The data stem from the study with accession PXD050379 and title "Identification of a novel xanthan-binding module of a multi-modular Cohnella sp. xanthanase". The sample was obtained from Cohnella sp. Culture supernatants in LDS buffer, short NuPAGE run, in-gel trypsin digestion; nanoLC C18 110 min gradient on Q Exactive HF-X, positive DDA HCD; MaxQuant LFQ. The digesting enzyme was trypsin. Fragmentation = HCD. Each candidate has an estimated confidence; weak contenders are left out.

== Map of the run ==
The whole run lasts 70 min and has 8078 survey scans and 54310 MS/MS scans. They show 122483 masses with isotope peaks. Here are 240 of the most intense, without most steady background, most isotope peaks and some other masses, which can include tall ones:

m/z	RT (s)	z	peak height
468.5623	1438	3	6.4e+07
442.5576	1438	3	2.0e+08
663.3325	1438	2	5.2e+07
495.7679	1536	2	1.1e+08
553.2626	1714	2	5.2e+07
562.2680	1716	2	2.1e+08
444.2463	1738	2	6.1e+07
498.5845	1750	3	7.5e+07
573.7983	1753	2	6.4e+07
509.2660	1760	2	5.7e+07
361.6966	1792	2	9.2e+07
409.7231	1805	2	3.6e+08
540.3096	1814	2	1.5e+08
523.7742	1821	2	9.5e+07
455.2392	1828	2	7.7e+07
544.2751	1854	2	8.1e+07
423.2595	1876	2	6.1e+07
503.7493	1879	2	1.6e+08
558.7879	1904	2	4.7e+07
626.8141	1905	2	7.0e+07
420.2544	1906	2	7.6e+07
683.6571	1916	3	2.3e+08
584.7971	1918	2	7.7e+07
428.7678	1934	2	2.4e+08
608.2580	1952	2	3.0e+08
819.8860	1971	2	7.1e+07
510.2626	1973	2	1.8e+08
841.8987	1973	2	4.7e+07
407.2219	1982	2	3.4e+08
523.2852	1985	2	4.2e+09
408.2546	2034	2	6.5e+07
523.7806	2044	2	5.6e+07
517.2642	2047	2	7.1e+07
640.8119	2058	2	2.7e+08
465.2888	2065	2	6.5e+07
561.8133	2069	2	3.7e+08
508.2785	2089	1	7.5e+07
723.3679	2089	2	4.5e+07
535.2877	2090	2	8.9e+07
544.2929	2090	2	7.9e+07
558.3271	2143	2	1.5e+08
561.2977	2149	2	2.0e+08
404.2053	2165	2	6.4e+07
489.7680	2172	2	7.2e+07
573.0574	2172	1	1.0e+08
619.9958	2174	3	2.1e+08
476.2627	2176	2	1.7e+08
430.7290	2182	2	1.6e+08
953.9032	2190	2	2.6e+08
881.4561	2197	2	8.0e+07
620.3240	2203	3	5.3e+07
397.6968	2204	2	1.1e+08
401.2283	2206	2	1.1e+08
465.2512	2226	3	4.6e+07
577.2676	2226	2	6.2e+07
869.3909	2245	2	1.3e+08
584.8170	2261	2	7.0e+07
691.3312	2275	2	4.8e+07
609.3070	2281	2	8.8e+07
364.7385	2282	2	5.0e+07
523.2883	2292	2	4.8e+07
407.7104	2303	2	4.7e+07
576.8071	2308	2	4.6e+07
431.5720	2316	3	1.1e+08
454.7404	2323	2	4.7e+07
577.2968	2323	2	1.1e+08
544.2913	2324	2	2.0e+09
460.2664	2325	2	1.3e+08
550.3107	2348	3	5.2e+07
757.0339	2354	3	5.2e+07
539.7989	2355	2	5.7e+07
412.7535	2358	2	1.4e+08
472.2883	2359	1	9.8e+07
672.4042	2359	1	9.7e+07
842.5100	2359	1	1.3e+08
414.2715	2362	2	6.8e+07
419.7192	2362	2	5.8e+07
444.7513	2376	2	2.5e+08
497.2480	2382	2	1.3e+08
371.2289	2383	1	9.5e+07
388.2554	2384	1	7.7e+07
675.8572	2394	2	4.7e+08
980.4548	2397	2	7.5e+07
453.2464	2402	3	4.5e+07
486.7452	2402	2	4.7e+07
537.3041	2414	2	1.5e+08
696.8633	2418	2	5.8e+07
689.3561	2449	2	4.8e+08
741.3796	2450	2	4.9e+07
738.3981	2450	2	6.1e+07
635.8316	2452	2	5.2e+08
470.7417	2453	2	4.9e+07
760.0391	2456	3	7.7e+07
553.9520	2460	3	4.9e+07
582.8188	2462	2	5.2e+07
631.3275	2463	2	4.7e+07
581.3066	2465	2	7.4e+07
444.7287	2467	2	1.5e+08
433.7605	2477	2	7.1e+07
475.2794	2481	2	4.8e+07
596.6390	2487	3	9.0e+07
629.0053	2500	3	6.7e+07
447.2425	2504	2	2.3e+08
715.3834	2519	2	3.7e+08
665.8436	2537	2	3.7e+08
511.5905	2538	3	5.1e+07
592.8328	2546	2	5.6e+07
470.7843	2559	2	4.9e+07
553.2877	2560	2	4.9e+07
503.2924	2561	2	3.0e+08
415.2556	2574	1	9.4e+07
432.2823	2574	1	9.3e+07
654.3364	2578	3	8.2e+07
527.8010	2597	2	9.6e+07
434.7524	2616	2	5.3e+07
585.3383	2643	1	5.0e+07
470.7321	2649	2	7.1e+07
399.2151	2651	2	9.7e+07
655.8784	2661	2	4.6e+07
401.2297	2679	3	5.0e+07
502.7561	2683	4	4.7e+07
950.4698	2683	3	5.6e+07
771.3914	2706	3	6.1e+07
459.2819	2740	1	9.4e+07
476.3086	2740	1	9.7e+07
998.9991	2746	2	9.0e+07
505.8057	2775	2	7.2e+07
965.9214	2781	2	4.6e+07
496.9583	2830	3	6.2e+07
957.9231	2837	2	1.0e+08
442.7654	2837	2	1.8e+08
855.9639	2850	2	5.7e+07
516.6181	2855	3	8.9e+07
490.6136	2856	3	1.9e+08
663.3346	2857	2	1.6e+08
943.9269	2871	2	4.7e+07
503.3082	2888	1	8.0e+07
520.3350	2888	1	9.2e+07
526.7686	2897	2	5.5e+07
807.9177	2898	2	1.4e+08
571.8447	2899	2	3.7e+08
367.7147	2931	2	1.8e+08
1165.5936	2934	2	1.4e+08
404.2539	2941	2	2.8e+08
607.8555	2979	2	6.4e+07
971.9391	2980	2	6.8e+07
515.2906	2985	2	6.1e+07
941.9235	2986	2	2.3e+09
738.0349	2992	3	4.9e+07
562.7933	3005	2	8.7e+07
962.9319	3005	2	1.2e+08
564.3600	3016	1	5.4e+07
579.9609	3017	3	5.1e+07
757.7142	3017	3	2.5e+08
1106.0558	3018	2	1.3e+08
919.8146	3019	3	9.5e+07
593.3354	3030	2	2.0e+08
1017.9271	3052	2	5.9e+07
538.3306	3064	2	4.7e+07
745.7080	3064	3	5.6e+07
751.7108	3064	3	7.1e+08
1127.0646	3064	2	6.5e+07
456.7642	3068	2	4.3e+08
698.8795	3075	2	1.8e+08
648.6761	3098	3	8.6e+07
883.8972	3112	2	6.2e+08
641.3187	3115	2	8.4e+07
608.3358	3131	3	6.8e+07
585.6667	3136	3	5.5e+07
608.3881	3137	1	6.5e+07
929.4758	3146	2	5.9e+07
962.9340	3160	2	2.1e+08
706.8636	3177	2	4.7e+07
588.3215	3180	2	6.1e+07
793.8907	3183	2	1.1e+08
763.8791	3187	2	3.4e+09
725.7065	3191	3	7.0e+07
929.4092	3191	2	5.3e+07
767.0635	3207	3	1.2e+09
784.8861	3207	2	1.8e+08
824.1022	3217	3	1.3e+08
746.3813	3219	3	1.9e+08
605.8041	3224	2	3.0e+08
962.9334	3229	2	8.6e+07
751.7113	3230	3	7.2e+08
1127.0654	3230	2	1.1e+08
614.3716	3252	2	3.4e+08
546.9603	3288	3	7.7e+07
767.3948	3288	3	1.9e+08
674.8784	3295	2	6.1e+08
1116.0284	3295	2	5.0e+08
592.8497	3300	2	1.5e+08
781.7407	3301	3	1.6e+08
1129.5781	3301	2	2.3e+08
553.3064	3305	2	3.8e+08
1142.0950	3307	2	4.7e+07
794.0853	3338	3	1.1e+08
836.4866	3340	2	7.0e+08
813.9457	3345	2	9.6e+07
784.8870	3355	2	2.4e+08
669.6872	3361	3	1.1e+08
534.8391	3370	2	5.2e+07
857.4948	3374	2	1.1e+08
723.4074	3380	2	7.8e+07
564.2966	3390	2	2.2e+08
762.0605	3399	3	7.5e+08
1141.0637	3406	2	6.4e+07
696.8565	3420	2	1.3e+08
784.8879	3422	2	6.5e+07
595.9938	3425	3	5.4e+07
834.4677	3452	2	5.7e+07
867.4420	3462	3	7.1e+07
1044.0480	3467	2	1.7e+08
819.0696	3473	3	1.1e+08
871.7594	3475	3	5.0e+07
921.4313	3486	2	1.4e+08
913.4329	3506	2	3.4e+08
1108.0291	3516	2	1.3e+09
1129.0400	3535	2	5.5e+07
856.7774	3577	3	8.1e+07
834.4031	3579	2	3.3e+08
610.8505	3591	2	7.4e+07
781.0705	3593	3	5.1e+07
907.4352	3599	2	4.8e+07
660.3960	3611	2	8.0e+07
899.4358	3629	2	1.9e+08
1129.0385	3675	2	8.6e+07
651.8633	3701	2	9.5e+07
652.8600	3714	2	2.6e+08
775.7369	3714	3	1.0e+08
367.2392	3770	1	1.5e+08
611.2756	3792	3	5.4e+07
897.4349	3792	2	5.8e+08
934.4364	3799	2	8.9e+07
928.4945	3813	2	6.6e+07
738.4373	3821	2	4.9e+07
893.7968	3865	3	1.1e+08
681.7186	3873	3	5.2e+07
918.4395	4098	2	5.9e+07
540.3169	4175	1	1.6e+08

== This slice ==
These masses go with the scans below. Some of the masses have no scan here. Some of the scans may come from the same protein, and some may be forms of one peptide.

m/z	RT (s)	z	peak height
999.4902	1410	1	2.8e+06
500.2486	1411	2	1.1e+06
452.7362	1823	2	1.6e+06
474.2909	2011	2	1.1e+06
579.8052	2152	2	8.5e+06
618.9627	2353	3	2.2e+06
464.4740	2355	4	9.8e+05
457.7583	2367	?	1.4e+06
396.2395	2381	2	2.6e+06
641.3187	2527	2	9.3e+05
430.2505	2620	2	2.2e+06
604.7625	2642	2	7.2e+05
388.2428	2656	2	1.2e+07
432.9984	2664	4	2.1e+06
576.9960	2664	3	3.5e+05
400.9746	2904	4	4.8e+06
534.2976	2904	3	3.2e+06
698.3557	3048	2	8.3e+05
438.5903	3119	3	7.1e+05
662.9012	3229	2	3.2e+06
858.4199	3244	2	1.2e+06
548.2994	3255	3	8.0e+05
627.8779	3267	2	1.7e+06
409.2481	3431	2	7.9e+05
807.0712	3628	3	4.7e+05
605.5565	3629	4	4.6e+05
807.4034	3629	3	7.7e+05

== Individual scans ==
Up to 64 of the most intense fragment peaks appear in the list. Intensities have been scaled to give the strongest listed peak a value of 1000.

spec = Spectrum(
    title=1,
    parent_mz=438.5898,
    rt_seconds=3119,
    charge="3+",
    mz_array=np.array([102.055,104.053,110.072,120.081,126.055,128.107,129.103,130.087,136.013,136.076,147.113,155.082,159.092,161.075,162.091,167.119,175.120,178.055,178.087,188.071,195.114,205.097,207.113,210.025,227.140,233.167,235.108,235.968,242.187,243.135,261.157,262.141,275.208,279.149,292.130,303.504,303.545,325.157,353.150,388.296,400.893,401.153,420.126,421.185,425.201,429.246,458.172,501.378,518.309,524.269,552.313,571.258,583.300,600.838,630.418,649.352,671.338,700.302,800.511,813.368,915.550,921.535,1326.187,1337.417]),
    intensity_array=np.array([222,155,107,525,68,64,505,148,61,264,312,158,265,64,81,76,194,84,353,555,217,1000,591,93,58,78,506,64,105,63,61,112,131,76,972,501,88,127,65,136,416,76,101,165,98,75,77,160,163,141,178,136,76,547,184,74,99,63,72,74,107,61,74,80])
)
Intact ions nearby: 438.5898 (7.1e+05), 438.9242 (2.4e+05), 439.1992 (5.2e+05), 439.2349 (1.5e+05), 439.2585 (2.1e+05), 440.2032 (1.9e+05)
Peak annotations:
y1 +K	147.113
y2 +K	275.208
y3 +L	388.296
y4 +I	501.378
y5 +E	630.418
y7 +GL	800.511
y8 +D	915.550
y10++ +GM	552.313
y11++ +P	600.838
y11+++	400.893
b6	571.258
b8 +LE	813.368
y1-H2O	129.103
y1-NH3	130.087
imm E	102.055
imm M	104.053
Call: IPGMDGLEILKK (confidence 0.99)
Source protein: Response regulator (KB449_28260, A0ABT6TSF4, Cohnella hashimotonis)

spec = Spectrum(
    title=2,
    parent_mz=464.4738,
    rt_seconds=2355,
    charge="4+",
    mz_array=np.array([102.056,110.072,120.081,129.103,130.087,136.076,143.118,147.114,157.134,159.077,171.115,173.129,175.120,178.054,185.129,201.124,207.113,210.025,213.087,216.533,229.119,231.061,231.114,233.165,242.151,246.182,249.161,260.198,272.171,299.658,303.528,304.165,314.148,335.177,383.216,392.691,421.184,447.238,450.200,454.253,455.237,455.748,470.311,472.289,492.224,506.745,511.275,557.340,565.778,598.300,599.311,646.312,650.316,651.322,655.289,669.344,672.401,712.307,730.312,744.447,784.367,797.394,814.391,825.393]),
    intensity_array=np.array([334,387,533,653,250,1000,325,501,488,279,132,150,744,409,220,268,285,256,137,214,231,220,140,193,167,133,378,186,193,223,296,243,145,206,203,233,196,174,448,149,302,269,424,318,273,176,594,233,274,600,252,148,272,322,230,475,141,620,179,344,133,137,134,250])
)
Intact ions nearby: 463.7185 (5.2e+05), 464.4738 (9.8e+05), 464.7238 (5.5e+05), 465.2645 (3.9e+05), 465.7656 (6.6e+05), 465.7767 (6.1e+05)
Peak annotations:
y1 +R	175.120
y3 +AH	383.216
y4 +A	454.253
y5 +G	511.275
y6 +S	598.300
y6++	299.658
y7 +A	669.344
y7++	335.177
y8 +D	784.367
y8++	392.691
y9++ +D	450.200
y10++ +L	506.745
b7	730.312
y7-H2O	651.322
b2-H2O	213.087
b4-H2O	421.184
b5-H2O	492.224
b6-H2O	655.289
b7-H2O	712.307
b8-H2O	825.393
a1	102.056
GI-CO internal	143.118
AS internal	159.077
GI internal	171.115
LD-CO internal	201.124
LD internal	229.119
DD internal	231.061
imm H	110.072
imm Y	136.076
Call: ETAHAYGILDDASGAAHR (confidence 0.99)
Source protein: Peroxiredoxin (KB449_06460, A0ABT6TCP5, Cohnella hashimotonis)

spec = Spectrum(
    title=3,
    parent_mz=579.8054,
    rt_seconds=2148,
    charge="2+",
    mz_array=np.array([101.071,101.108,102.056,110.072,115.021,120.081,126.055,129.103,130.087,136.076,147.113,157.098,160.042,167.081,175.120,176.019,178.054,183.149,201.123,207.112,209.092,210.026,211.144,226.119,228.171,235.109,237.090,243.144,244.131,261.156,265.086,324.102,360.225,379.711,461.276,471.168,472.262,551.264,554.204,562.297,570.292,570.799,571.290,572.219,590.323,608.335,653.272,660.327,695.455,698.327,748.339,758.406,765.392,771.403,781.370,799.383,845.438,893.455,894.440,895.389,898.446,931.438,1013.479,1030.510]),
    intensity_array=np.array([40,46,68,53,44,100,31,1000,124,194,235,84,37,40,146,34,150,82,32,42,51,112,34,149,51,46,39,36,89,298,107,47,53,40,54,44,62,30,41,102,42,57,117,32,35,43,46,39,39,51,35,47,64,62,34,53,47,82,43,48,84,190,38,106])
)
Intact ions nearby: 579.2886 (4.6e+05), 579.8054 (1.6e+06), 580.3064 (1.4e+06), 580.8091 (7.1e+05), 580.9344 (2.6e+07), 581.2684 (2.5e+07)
Peak annotations:
y1 +K	147.113
y2 +N	261.156
y3 +V	360.225
y4 +T	461.276
y5 +F	608.335
y6 +Y	771.403
y7 +C[Carbamidomethyl]	931.438
y8 +V	1030.510
b2 +KV	228.171
b4 +C[Carbamidomethyl]Y	551.264
b5 +F	698.327
b6 +T	799.383
b7 +V	898.446
y1-H2O	129.103
y1-NH3	130.087
y2-H2O	243.144
y2-NH3	244.131
y5-H2O	590.323
y8-NH3	1013.479
b2-NH3	211.144
b6-H2O	781.370
a1	101.108
p-H2O++	570.799
p-NH3++	571.290
C[Carbamidomethyl]YF internal	471.168
C[Carbamidomethyl]YFT internal	572.219
imm F	120.081
imm Y	136.076
Call: KVC[Carbamidomethyl]YFTVNK (confidence 0.99)
Source protein: Small ribosomal subunit protein bS18 (rpsR, A0ABT6TTH0, Cohnella hashimotonis)

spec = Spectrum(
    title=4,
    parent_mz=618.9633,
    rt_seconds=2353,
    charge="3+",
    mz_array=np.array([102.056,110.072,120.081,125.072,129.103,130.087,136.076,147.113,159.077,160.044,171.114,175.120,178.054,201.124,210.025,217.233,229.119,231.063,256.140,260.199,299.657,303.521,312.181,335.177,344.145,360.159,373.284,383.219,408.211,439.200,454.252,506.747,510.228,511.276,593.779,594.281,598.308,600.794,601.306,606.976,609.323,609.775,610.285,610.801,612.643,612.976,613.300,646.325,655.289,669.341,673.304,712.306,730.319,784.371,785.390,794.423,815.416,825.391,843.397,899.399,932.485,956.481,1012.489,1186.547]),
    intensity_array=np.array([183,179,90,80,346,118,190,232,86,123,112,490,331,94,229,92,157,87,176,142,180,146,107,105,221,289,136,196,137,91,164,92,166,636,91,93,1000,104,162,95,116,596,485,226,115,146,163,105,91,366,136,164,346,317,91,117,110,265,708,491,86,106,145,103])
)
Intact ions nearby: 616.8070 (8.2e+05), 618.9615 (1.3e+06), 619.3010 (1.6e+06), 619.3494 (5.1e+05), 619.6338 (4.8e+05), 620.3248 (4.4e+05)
The same neutral mass as scan 2, at another charge and at about the same time. The peaks in common include scan 2's y4, y5, y6, y6++, y7, y7++, y8 and y10++.
Peak annotations:
y1 +R	175.120
y2 +H	312.181
y3 +A	383.219
y4 +A	454.252
y5 +G	511.276
y5++	256.140
y6 +S	598.308
y6++	299.657
y7 +A	669.341
y7++	335.177
y8 +D	784.371
y9 +D	899.399
y10 +L	1012.489
y10++	506.747
b4	439.200
b5 +A	510.228
b6 +Y	673.304
b7 +G	730.319
b8 +I	843.397
b9 +L	956.481
b11 +DD	1186.547
b11++	593.779
b6-H2O	655.289
b7-H2O	712.306
b8-H2O	825.391
a1	102.056
AS internal	159.077
GI internal	171.114
LD-CO internal	201.124
LD internal	229.119
DD internal	231.063
LDD internal	344.145
imm H	110.072
imm Y	136.076
b11++ isotope	594.281
Call: ETAHAYGILDDASGAAHR (confidence 0.99)
Source protein: Peroxiredoxin (KB449_06460, A0ABT6TCP5, Cohnella hashimotonis)

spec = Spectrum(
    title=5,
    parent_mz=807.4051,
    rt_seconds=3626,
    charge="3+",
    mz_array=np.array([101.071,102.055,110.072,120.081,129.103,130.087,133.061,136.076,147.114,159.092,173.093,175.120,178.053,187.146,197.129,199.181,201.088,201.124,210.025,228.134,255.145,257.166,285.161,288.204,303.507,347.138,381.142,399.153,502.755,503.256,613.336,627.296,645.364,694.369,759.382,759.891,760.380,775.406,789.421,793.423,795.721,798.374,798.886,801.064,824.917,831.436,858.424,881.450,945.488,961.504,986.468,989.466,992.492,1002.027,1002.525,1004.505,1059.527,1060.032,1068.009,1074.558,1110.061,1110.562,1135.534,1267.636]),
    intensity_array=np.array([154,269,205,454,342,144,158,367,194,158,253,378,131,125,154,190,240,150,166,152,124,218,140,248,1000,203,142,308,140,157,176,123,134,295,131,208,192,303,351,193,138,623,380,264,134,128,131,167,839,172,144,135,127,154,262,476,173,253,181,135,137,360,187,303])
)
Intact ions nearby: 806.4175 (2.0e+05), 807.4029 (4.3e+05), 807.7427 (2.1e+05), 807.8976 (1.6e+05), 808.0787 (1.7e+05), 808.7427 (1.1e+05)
Peak annotations:
y1 +R	175.120
y2 +L	288.204
y5 +IDE	645.364
y6 +D	760.380
y8 +PF	1004.505
y8++	502.755
y12++	759.382
y13++ +M	824.917
y14++ +L	881.450
y16++ +GA	945.488
y17++ +L	1002.027
y18++ +D	1059.527
y19++ +T	1110.061
b2 +EA	201.088
b4-H2O	399.153
a1	102.055
a2	173.093
p-H2O+++	801.064
imm H	110.072
imm F	120.081
y8++ isotope	503.256
y12++ isotope	759.891
y17++ isotope	1002.525
y18++ isotope	1060.032
y19++ isotope	1110.562
Call: EATDLGALMHFTKPFDIDELR picked at isotope +1 (confidence 0.99)
Source protein: Response regulator (KB449_28260, A0ABT6TSF4, Cohnella hashimotonis)

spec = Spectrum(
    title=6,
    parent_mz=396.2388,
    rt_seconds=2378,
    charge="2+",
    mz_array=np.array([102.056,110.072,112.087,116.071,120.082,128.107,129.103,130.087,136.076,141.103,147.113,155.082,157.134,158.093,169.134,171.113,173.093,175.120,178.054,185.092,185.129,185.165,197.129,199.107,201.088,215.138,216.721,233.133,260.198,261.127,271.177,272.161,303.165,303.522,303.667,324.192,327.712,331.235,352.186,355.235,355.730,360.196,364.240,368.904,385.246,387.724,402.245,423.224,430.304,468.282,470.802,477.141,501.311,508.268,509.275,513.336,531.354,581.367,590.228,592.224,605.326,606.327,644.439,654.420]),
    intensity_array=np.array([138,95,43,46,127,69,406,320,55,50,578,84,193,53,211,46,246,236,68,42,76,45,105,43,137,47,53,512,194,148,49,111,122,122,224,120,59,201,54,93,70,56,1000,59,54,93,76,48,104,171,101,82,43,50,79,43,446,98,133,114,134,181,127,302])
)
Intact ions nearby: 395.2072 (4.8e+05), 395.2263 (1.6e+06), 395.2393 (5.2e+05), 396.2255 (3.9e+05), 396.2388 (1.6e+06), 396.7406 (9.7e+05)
Peak annotations:
y1 +K	147.113
y2 +I	260.198
y3 +A	331.235
y4 +V	430.304
y5 +T	531.354
y6 +L	644.439
b2 +M[Oxidation]L	261.127
y1-H2O	129.103
y1-NH3	130.087
y5-H2O	513.336
b2-CH4SO	197.129
b5-CH4SO	468.282
b6-CH4SO	581.367
a2	233.133
p-CH4SO++	364.240
p-NH3++	387.724
TVA internal	272.161
LTVA internal	385.246
Call: M[Oxidation]LTVAIK (confidence 0.99)
Source protein: Small ribosomal subunit protein bS18 (rpsR, A0ABT6TTH0, Cohnella hashimotonis)

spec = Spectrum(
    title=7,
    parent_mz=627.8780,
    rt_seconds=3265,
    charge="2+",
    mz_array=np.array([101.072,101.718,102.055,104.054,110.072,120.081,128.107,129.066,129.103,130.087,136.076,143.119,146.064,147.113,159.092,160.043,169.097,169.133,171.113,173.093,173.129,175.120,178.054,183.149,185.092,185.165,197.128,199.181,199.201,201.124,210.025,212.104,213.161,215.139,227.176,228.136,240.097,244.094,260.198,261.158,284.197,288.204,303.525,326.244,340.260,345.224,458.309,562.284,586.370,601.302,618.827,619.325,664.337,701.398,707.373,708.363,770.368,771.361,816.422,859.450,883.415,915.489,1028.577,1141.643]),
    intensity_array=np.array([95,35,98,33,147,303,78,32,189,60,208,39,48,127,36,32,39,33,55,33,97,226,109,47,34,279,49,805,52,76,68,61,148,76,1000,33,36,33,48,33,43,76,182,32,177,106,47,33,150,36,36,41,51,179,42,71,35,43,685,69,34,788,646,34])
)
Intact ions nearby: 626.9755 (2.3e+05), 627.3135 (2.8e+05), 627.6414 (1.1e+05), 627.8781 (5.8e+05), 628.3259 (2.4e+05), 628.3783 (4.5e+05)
Peak annotations:
y1 +R	175.120
y2 +I	288.204
y3 +G	345.224
y4 +I	458.309
y5 +Q	586.370
y6 +D	701.398
y7 +D	816.422
y8 +V	915.489
y9 +I	1028.577
b2 +LL	227.176
b3 +I	340.260
a2	199.181
IG-CO internal	143.119
IG internal	171.113
IV-CO internal	185.165
IV internal	213.161
DQ internal	244.094
IGI internal	284.197
LIV internal	326.244
imm Q	101.072
Call: LLIVDDQIGIR (confidence 0.99)
Source protein: Response regulator (KB449_28260, A0ABT6TSF4, Cohnella hashimotonis)

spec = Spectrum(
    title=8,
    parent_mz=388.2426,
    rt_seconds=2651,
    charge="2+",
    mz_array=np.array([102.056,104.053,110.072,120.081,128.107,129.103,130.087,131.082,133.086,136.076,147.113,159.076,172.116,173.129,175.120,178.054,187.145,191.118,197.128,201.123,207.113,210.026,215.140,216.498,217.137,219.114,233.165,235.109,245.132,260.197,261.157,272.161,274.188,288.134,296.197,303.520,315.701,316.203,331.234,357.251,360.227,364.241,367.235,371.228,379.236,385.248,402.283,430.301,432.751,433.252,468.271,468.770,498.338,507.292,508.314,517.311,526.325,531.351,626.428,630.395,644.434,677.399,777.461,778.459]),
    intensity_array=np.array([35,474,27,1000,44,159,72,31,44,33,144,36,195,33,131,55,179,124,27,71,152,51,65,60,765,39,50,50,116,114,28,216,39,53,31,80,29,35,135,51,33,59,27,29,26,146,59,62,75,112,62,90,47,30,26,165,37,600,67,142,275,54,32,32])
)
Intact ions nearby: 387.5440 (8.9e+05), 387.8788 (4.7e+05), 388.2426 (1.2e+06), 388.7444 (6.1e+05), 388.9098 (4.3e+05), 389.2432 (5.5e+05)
Against scan 6, the neutral mass is about 15.99 Da lighter. Shared peaks include scan 6's y1, y2, y3, y4, y5 and y6. Moved by the same mass: that scan's b2 to 245.132.
Peak annotations:
y1 +K	147.113
y2 +I	260.197
y3 +A	331.234
y4 +V	430.301
y5 +T	531.351
y6 +L	644.434
b2 +ML	245.132
y1-H2O	129.103
y1-NH3	130.087
y6-H2O	626.428
a2	217.137
p-H2O++	379.236
TVA internal	272.161
LTVA internal	385.248
imm M	104.053
Call: MLTVAIK (confidence 0.99)
Source protein: Small ribosomal subunit protein bS18 (rpsR, A0ABT6TTH0, Cohnella hashimotonis)

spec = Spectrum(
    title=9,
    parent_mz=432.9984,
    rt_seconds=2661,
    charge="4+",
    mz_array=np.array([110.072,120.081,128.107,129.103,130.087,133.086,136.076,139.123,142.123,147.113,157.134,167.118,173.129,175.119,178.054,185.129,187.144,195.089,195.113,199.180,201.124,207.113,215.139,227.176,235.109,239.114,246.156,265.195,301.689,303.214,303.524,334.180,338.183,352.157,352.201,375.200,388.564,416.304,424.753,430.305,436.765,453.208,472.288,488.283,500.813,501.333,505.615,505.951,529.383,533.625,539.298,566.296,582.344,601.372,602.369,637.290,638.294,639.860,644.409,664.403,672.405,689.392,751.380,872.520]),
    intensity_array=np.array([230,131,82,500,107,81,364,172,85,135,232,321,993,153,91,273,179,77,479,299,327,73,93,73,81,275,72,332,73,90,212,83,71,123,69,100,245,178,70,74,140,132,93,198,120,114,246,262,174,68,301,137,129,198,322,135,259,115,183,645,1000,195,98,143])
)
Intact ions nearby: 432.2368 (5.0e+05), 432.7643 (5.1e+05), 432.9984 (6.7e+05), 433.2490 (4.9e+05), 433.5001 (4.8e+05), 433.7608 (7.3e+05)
Peak annotations:
y1 +K	147.113
y2 +R	303.214
y3 +L	416.304
y4 +L	529.383
y4++	265.195
y5 +D	644.409
y7 +DL	872.520
y7++	436.765
y8++ +K	500.813
y9++ +Y	582.344
y9+++	388.564
y10++ +D	639.860
y11++ +V	689.392
y12+++ +H	505.615
y13+++ +T	539.298
b2 +IT	215.139
b3 +H	352.201
b5 +VD	566.296
y1-H2O	129.103
y1-NH3	130.087
a2	187.144
THV internal	338.183
THVD internal	453.208
imm H	110.072
imm Y	136.076
y12+++ isotope	505.951
Call: ITHVDYKDLDLLRK (confidence 0.99)
Source protein: Small ribosomal subunit protein bS18 (rpsR, A0ABT6TTH0, Cohnella hashimotonis)

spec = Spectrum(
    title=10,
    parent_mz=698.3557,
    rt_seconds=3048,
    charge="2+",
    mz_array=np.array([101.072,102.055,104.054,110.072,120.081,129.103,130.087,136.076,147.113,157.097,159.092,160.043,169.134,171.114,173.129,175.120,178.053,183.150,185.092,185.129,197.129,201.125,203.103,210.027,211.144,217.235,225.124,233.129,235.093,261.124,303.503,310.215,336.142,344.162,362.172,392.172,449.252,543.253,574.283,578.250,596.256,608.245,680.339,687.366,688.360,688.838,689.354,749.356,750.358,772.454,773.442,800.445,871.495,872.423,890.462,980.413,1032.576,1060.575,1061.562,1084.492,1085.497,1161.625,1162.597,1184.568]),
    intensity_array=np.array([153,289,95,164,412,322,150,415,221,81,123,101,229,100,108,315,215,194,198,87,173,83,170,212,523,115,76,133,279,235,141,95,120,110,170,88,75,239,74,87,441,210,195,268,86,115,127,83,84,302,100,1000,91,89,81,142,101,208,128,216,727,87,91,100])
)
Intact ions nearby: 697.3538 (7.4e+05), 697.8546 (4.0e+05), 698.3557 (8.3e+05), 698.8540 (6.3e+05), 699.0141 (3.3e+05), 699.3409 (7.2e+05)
Peak annotations:
y2 +TD	235.093
y3 +T	336.142
y5 +PY	596.256
b5	574.283
b6 +L	687.366
b7 +L	800.445
b8++ +P	449.252
b9 +Y	1060.575
b10 +T	1161.625
y5-H2O	578.250
a7	772.454
a9	1032.576
p-H2O++	689.354
PYT-H2O internal	344.162
PYT internal	362.172
imm Q	101.072
imm M	104.054
imm Y	136.076
Call: SRQMALLPYTTD (confidence 0.80)
Source protein: Small ribosomal subunit protein bS18 (rpsR, A0ABT6TTH0, Cohnella hashimotonis), if the peptide is right

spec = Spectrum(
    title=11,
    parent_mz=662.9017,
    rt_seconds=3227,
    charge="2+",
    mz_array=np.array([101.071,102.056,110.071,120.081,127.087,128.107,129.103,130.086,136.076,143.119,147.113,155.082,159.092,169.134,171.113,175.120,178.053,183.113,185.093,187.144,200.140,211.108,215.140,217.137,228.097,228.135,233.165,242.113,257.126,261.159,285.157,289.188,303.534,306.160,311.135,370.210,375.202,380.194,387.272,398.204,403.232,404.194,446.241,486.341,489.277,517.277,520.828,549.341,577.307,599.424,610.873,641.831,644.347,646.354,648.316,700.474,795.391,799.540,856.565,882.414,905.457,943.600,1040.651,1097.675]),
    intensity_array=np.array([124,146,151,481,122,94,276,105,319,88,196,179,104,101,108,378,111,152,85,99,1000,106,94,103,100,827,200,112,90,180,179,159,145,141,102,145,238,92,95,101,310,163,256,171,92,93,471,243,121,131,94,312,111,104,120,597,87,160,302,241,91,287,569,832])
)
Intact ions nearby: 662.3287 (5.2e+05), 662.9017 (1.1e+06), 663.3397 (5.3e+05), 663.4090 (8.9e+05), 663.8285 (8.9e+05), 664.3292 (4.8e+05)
Peak annotations:
y1 +R	175.120
y3 +IV	387.272
y4 +V	486.341
y5 +I	599.424
y6 +T	700.474
y7 +V	799.540
y8 +G	856.565
y9 +S	943.600
y10 +P	1040.651
y10++	520.828
y11 +G	1097.675
y11++	549.341
b2 +NL	228.135
b3 +G	285.157
b2-NH3	211.108
a2	200.140
GP-CO internal	127.087
LG-CO internal	143.119
GP internal	155.082
LG internal	171.113
PS internal	185.093
TI-CO internal	187.144
TI internal	215.140
GPS internal	242.113
Call: NLGPSGVTIVIVR (confidence 0.99)
Source protein: Phosphoserine aminotransferase (serC, A0ABT6TDC8, Cohnella hashimotonis)

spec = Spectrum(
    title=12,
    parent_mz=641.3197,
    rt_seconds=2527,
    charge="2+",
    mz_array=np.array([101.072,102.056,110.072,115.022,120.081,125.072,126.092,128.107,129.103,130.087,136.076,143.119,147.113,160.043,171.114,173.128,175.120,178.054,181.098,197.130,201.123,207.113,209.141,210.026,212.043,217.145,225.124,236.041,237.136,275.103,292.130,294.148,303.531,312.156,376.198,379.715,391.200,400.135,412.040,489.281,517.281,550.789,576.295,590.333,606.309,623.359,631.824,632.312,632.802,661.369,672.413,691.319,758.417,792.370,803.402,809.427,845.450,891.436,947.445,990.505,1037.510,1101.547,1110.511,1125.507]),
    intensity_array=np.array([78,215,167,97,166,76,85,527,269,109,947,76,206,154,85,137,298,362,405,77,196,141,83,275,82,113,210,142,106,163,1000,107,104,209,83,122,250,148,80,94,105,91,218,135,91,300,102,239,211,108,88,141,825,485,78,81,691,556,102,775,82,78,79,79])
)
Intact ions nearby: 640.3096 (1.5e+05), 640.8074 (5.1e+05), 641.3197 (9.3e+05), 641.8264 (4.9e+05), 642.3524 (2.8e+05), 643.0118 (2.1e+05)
Peak annotations:
y1 +R	175.120
y5	576.295
y6 +D	691.319
y7 +T	792.370
y8 +V	891.436
y9 +V	990.505
b2 +YQ	292.130
b3 +V	391.200
y10-NH3	1101.547
b2-NH3	275.103
p-H2O++	632.312
p-NH3++	632.802
imm Q	101.072
imm Y	136.076
Call: YQVVTDMNVGR (confidence 0.99)
Source protein: Peroxiredoxin (KB449_06460, A0ABT6TCP5, Cohnella hashimotonis)

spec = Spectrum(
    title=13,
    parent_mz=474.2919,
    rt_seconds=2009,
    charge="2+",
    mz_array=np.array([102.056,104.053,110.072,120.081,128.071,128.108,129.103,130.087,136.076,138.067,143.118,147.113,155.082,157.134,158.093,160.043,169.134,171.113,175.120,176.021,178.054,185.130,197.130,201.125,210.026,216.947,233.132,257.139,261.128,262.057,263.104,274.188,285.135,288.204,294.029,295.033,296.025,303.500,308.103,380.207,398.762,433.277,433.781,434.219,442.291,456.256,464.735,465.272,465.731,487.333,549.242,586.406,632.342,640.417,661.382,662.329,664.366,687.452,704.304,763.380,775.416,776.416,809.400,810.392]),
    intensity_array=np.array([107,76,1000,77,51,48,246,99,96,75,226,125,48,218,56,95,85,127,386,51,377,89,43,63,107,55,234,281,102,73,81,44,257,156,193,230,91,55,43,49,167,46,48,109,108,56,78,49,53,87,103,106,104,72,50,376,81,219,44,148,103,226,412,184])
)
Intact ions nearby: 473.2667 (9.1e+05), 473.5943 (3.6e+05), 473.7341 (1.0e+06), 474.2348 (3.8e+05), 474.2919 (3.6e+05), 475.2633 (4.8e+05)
Relative to scan 6, the neutral mass is about 156.11 Da heavier. Shared peaks include scan 6's b2. Shifted by that mass: that scan's y3 to 487.333 (y4 here), y4 to 586.406 (y5 here), y5 to 687.452 (y6 here).
Peak annotations:
y1 +R	175.120
y4 +AIK	487.333
y5 +V	586.406
y6 +T	687.452
b2 +M[Oxidation]L	261.128
y1-NH3	158.093
b2-CH4SO	197.130
a2	233.132
p-CH4SO++	442.291
imm M	104.053
Call: M[Oxidation]LTVAIKR (confidence 0.90)
Source protein: Small ribosomal subunit protein bS18 (rpsR, A0ABT6TTH0, Cohnella hashimotonis)

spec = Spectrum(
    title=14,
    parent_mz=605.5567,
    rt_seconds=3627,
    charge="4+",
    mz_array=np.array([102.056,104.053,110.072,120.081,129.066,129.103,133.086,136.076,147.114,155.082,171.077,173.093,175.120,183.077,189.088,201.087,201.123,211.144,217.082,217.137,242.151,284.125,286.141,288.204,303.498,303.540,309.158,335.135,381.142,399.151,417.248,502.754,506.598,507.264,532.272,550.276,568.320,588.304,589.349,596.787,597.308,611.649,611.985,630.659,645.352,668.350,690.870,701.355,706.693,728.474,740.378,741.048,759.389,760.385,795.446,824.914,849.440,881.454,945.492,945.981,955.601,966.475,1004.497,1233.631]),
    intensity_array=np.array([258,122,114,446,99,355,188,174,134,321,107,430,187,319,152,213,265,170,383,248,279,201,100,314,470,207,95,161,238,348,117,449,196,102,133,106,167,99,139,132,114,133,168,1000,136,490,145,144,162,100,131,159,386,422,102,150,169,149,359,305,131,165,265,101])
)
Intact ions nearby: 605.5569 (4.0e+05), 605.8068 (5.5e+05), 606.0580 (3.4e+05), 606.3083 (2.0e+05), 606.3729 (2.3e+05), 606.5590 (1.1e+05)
Peak annotations:
y1 +R	175.120
y2 +L	288.204
y3 +E	417.248
y4 +D	532.272
y5 +I	645.352
y6 +D	760.385
y8 +PF	1004.497
y8++	502.754
y10 +TK	1233.631
y11++ +F	690.870
y12++ +H	759.389
y12+++	506.598
y13++ +M	824.914
y13+++	550.276
y14++ +L	881.454
y15+++ +A	611.649
y16++ +G	945.492
y16+++	630.659
y17+++ +L	668.350
y18+++ +D	706.693
y19+++ +T	740.378
b2 +EA	201.087
b2-H2O	183.077
b3-H2O	284.125
b4-H2O	399.151
a1	102.056
a2	173.093
GA internal	129.066
TD-CO internal	189.088
TD internal	217.082
LGA internal	242.151
DLG internal	286.141
imm M	104.053
imm H	110.072
imm F	120.081
y15+++ isotope	611.985
Call: EATDLGALMHFTKPFDIDELR (confidence 0.99)
Source protein: Response regulator (KB449_28260, A0ABT6TSF4, Cohnella hashimotonis)

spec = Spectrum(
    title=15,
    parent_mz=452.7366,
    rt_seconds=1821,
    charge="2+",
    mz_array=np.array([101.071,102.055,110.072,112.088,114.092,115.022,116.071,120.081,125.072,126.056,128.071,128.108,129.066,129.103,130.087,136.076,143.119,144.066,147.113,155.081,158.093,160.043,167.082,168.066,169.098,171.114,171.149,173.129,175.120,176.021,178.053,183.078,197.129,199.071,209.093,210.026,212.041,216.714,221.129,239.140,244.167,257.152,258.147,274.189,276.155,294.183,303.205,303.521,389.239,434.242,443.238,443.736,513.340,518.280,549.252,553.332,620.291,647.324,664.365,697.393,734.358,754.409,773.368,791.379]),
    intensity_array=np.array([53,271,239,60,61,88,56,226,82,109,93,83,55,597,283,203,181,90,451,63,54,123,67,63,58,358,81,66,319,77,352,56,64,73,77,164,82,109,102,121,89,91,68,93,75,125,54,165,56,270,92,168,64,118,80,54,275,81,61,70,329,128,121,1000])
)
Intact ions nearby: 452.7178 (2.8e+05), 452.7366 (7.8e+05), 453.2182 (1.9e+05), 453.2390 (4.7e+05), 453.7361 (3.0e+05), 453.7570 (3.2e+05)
Peak annotations:
y1 +K	147.113
y2 +E	276.155
y3 +L	389.239
y4 +E	518.280
y5 +E	647.324
y6 +S	734.358
y7 +G	791.379
b2 +LG	171.114
b3 +S	258.147
y1-H2O	129.103
y1-NH3	130.087
y7-H2O	773.368
a2	143.119
p-H2O++	443.736
imm E	102.055
Call: LGSEELEK (confidence 0.99)
Source protein: Phosphoserine aminotransferase (serC, A0ABT6TDC8, Cohnella hashimotonis)

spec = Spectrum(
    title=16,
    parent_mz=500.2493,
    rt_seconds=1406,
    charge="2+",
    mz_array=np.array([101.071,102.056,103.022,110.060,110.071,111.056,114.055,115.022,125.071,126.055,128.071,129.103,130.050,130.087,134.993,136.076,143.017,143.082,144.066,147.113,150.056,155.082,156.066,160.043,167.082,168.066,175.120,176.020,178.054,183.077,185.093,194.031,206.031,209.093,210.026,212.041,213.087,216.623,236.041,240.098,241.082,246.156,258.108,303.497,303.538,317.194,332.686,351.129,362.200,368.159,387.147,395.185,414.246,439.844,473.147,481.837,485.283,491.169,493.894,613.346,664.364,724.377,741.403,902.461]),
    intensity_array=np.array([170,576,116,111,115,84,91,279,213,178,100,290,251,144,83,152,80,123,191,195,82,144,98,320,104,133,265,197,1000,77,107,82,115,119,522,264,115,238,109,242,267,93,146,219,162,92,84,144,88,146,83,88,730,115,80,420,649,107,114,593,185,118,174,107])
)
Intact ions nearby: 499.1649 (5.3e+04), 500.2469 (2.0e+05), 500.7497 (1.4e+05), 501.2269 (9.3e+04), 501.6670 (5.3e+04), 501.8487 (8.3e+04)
Peak annotations:
y1 +R	175.120
y2 +A	246.156
y3 +A	317.194
y4 +P	414.246
y5 +A	485.283
y6 +Q	613.346
y7 +Q	741.403
b1 +[Acetyl]-S	130.050
b3 +EQ	387.147
y7-NH3	724.377
b2-H2O	241.082
a1	102.056
imm Q	101.071
Call: [Acetyl]-SEQQAPAAR (confidence 0.99)
Source protein: Small ribosomal subunit protein bS18 (rpsR, A0ABT6TTH0, Cohnella hashimotonis)

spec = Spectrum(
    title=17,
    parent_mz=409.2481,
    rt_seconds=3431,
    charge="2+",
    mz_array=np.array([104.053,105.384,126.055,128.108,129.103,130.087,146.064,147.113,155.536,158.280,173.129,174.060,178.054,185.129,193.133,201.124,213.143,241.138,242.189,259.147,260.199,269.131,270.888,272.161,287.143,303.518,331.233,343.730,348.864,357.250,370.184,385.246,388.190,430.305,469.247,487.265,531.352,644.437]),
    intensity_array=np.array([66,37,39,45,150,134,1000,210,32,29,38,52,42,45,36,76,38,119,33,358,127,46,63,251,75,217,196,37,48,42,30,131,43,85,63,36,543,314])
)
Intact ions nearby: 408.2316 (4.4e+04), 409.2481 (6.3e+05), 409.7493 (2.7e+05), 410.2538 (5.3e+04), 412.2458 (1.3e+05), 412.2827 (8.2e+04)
Compared with scan 8, this peptide measures about 42.01 Da heavier. Recurring here: scan 8's y1, y2, y3, y4, y5 and y6. Moved by the same mass: scan 8's b2 to 287.143.
Peak annotations:
y1 +K	147.113
y2 +I	260.199
y3 +A	331.233
y4 +V	430.305
y5 +T	531.352
y6 +L	644.437
b1 +[Acetyl]-M	174.060
b2 +L	287.143
b3 +T	388.190
b4 +V	487.265
y1-H2O	129.103
y1-NH3	130.087
y2-H2O	242.189
b2-H2O	269.131
b3-H2O	370.184
b4-H2O	469.247
a1	146.064
a2	259.147
TV-CO internal	173.129
AI internal	185.129
TV internal	201.124
TVA internal	272.161
LTVA internal	385.246
imm M	104.053
Call: [Acetyl]-MLTVAIK (confidence 0.85)
Source protein: Small ribosomal subunit protein bS18 (rpsR, A0ABT6TTH0, Cohnella hashimotonis)

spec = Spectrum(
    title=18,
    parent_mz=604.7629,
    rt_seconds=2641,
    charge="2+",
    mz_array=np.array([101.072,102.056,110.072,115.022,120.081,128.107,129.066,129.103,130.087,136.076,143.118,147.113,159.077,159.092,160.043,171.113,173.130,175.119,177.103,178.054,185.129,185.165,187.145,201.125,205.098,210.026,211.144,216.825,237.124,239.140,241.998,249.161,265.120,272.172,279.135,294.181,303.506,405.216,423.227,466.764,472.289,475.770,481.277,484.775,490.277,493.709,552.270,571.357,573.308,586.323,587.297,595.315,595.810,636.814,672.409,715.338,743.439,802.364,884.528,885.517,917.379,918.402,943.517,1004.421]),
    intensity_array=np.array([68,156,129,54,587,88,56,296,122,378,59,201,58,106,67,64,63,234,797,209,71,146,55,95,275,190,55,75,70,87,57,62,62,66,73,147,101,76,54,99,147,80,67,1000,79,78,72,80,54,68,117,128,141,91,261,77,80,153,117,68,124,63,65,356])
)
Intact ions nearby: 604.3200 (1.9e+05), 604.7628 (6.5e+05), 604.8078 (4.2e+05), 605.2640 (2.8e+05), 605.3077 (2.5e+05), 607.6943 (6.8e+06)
Peak annotations: none
Call: no confident match

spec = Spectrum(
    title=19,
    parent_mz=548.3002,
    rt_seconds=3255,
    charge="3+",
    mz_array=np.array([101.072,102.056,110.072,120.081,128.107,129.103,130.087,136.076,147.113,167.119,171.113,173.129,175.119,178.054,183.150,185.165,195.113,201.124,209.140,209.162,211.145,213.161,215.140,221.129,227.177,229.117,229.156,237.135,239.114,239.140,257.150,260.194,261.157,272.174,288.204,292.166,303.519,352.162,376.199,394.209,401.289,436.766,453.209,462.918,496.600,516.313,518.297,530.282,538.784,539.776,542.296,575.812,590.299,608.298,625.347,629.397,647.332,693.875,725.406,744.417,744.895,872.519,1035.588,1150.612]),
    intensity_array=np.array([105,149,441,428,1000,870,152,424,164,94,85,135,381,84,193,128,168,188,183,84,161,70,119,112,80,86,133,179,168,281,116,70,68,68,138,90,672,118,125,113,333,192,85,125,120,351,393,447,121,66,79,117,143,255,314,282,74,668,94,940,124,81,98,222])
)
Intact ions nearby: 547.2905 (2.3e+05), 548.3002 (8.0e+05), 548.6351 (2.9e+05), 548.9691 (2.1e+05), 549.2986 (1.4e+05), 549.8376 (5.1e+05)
Peak annotations:
y1 +R	175.119
y2 +L	288.204
y3 +L	401.289
y4 +D	516.313
y5 +L	629.397
y6 +D	744.417
y7 +K	872.519
y7++	436.766
y8 +Y	1035.588
y8++	518.297
y9 +D	1150.612
y9++	575.812
y10++ +V	625.347
y11++ +H	693.875
y11+++	462.918
y12+++ +T	496.600
b2 +[Acetyl]-IT	257.150
b3 +H	394.209
b5 +VD	608.298
b2-H2O	239.140
b3-H2O	376.199
b5-H2O	590.299
a1	128.107
a2	229.156
p-H2O+++	542.296
DL-CO internal	201.124
HV-CO internal	209.140
LL internal	227.177
DL internal	229.117
HV internal	237.135
TH internal	239.114
YK internal	292.166
HVD internal	352.162
THVD internal	453.209
imm H	110.072
imm Y	136.076
Call: [Acetyl]-ITHVDYKDLDLLR (confidence 0.85)
Source protein: Small ribosomal subunit protein bS18 (rpsR, A0ABT6TTH0, Cohnella hashimotonis)

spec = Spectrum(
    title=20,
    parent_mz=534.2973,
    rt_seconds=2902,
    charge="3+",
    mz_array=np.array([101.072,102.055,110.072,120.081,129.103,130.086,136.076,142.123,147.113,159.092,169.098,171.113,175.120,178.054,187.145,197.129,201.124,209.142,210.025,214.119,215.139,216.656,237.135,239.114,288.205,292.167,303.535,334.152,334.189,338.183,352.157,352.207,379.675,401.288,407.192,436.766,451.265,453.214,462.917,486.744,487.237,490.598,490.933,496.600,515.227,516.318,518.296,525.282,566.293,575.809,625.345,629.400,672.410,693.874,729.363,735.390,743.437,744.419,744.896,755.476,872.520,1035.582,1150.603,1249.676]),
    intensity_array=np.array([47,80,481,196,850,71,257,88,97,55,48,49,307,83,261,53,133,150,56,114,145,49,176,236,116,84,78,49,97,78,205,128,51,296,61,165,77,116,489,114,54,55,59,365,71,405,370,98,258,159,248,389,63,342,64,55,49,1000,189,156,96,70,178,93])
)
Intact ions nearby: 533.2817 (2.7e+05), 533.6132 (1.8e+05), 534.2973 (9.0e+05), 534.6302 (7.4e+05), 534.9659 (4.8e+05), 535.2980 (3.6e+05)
Compared with scan 19, this peptide measures about 42.01 Da lighter. The peaks in common include scan 19's y8, y8++, y9, y9++, y10++, y11++, y11+++ and y12+++. Moved by the same mass: scan 19's b2 to 215.139, b5 to 566.293.
Peak annotations:
y1 +R	175.120
y2 +L	288.205
y3 +L	401.288
y4 +D	516.318
y5 +L	629.400
y6 +D	744.419
y7 +K	872.520
y7++	436.766
y8 +Y	1035.582
y8++	518.296
y9 +D	1150.603
y9++	575.809
y10 +V	1249.676
y10++	625.345
y11++ +H	693.874
y11+++	462.917
y12+++ +T	496.600
b2 +IT	215.139
b4 +HV	451.265
b5 +D	566.293
b6 +Y	729.363
b8++ +KD	486.744
y12-H2O++	735.390
b2-H2O	197.129
b3-H2O	334.189
a2	187.145
HV-CO internal	209.142
HV internal	237.135
TH internal	239.114
YK internal	292.167
THV internal	338.183
DYK internal	407.192
HVDY internal	515.227
imm H	110.072
imm Y	136.076
Call: ITHVDYKDLDLLR (confidence 0.99)
Source protein: Small ribosomal subunit protein bS18 (rpsR, A0ABT6TTH0, Cohnella hashimotonis)

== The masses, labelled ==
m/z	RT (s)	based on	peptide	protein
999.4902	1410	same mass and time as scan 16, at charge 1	[Acetyl]-SEQQAPAAR	rpsR
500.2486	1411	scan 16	[Acetyl]-SEQQAPAAR	rpsR
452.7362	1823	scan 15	LGSEELEK	serC
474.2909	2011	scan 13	M[Oxidation]LTVAIKR	rpsR
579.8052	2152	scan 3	KVC[Carbamidomethyl]YFTVNK	rpsR
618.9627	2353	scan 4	ETAHAYGILDDASGAAHR	Peroxiredoxin (A0ABT6TCP5)
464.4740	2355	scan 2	ETAHAYGILDDASGAAHR	Peroxiredoxin (A0ABT6TCP5)
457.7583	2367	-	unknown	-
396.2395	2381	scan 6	M[Oxidation]LTVAIK	rpsR
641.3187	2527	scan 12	YQVVTDMNVGR	Peroxiredoxin (A0ABT6TCP5)
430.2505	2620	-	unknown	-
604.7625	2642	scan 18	unknown	-
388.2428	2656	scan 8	MLTVAIK	rpsR
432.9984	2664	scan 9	ITHVDYKDLDLLRK	rpsR
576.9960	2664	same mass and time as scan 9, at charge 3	ITHVDYKDLDLLRK	rpsR
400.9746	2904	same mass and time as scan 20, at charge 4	ITHVDYKDLDLLR	rpsR
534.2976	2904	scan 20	ITHVDYKDLDLLR	rpsR
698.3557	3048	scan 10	SRQMALLPYTTD (uncertain)	rpsR, if the peptide is right
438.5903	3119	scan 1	IPGMDGLEILKK	Response regulator (A0ABT6TSF4)
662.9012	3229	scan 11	NLGPSGVTIVIVR	serC
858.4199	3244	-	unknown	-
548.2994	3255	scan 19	[Acetyl]-ITHVDYKDLDLLR	rpsR
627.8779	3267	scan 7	LLIVDDQIGIR	Response regulator (A0ABT6TSF4)
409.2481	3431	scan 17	[Acetyl]-MLTVAIK	rpsR
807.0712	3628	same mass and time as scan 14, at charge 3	EATDLGALMHFTKPFDIDELR	Response regulator (A0ABT6TSF4)
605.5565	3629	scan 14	EATDLGALMHFTKPFDIDELR	Response regulator (A0ABT6TSF4)
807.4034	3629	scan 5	EATDLGALMHFTKPFDIDELR picked at isotope +1	Response regulator (A0ABT6TSF4)

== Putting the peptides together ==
- Scans 1, 5, 7 and 14: 3 peptides of Response regulator (KB449_28260, A0ABT6TSF4, Cohnella hashimotonis). These scans cover residues 6-16, 57-68 and 92-112 of its 132 residues.
- Scans 2, 4 and 12: 2 peptides of Peroxiredoxin (KB449_06460, A0ABT6TCP5, Cohnella hashimotonis). These scans cover residues 117-134 and 147-157 of its 187 residues.
- Scans 3, 6, 8, 9, 13, 16, 17, 19 and 20: 6 peptides of Small ribosomal subunit protein bS18 (rpsR, A0ABT6TTH0, Cohnella hashimotonis). These scans cover residues 2-10, 46-68 and 91-98 of its 110 residues. Scan 10 may belong here too.
- Scans 11 and 15: 2 peptides of Phosphoserine aminotransferase (serC, A0ABT6TDC8, Cohnella hashimotonis). These scans cover residues 198-210 and 304-311 of its 362 residues.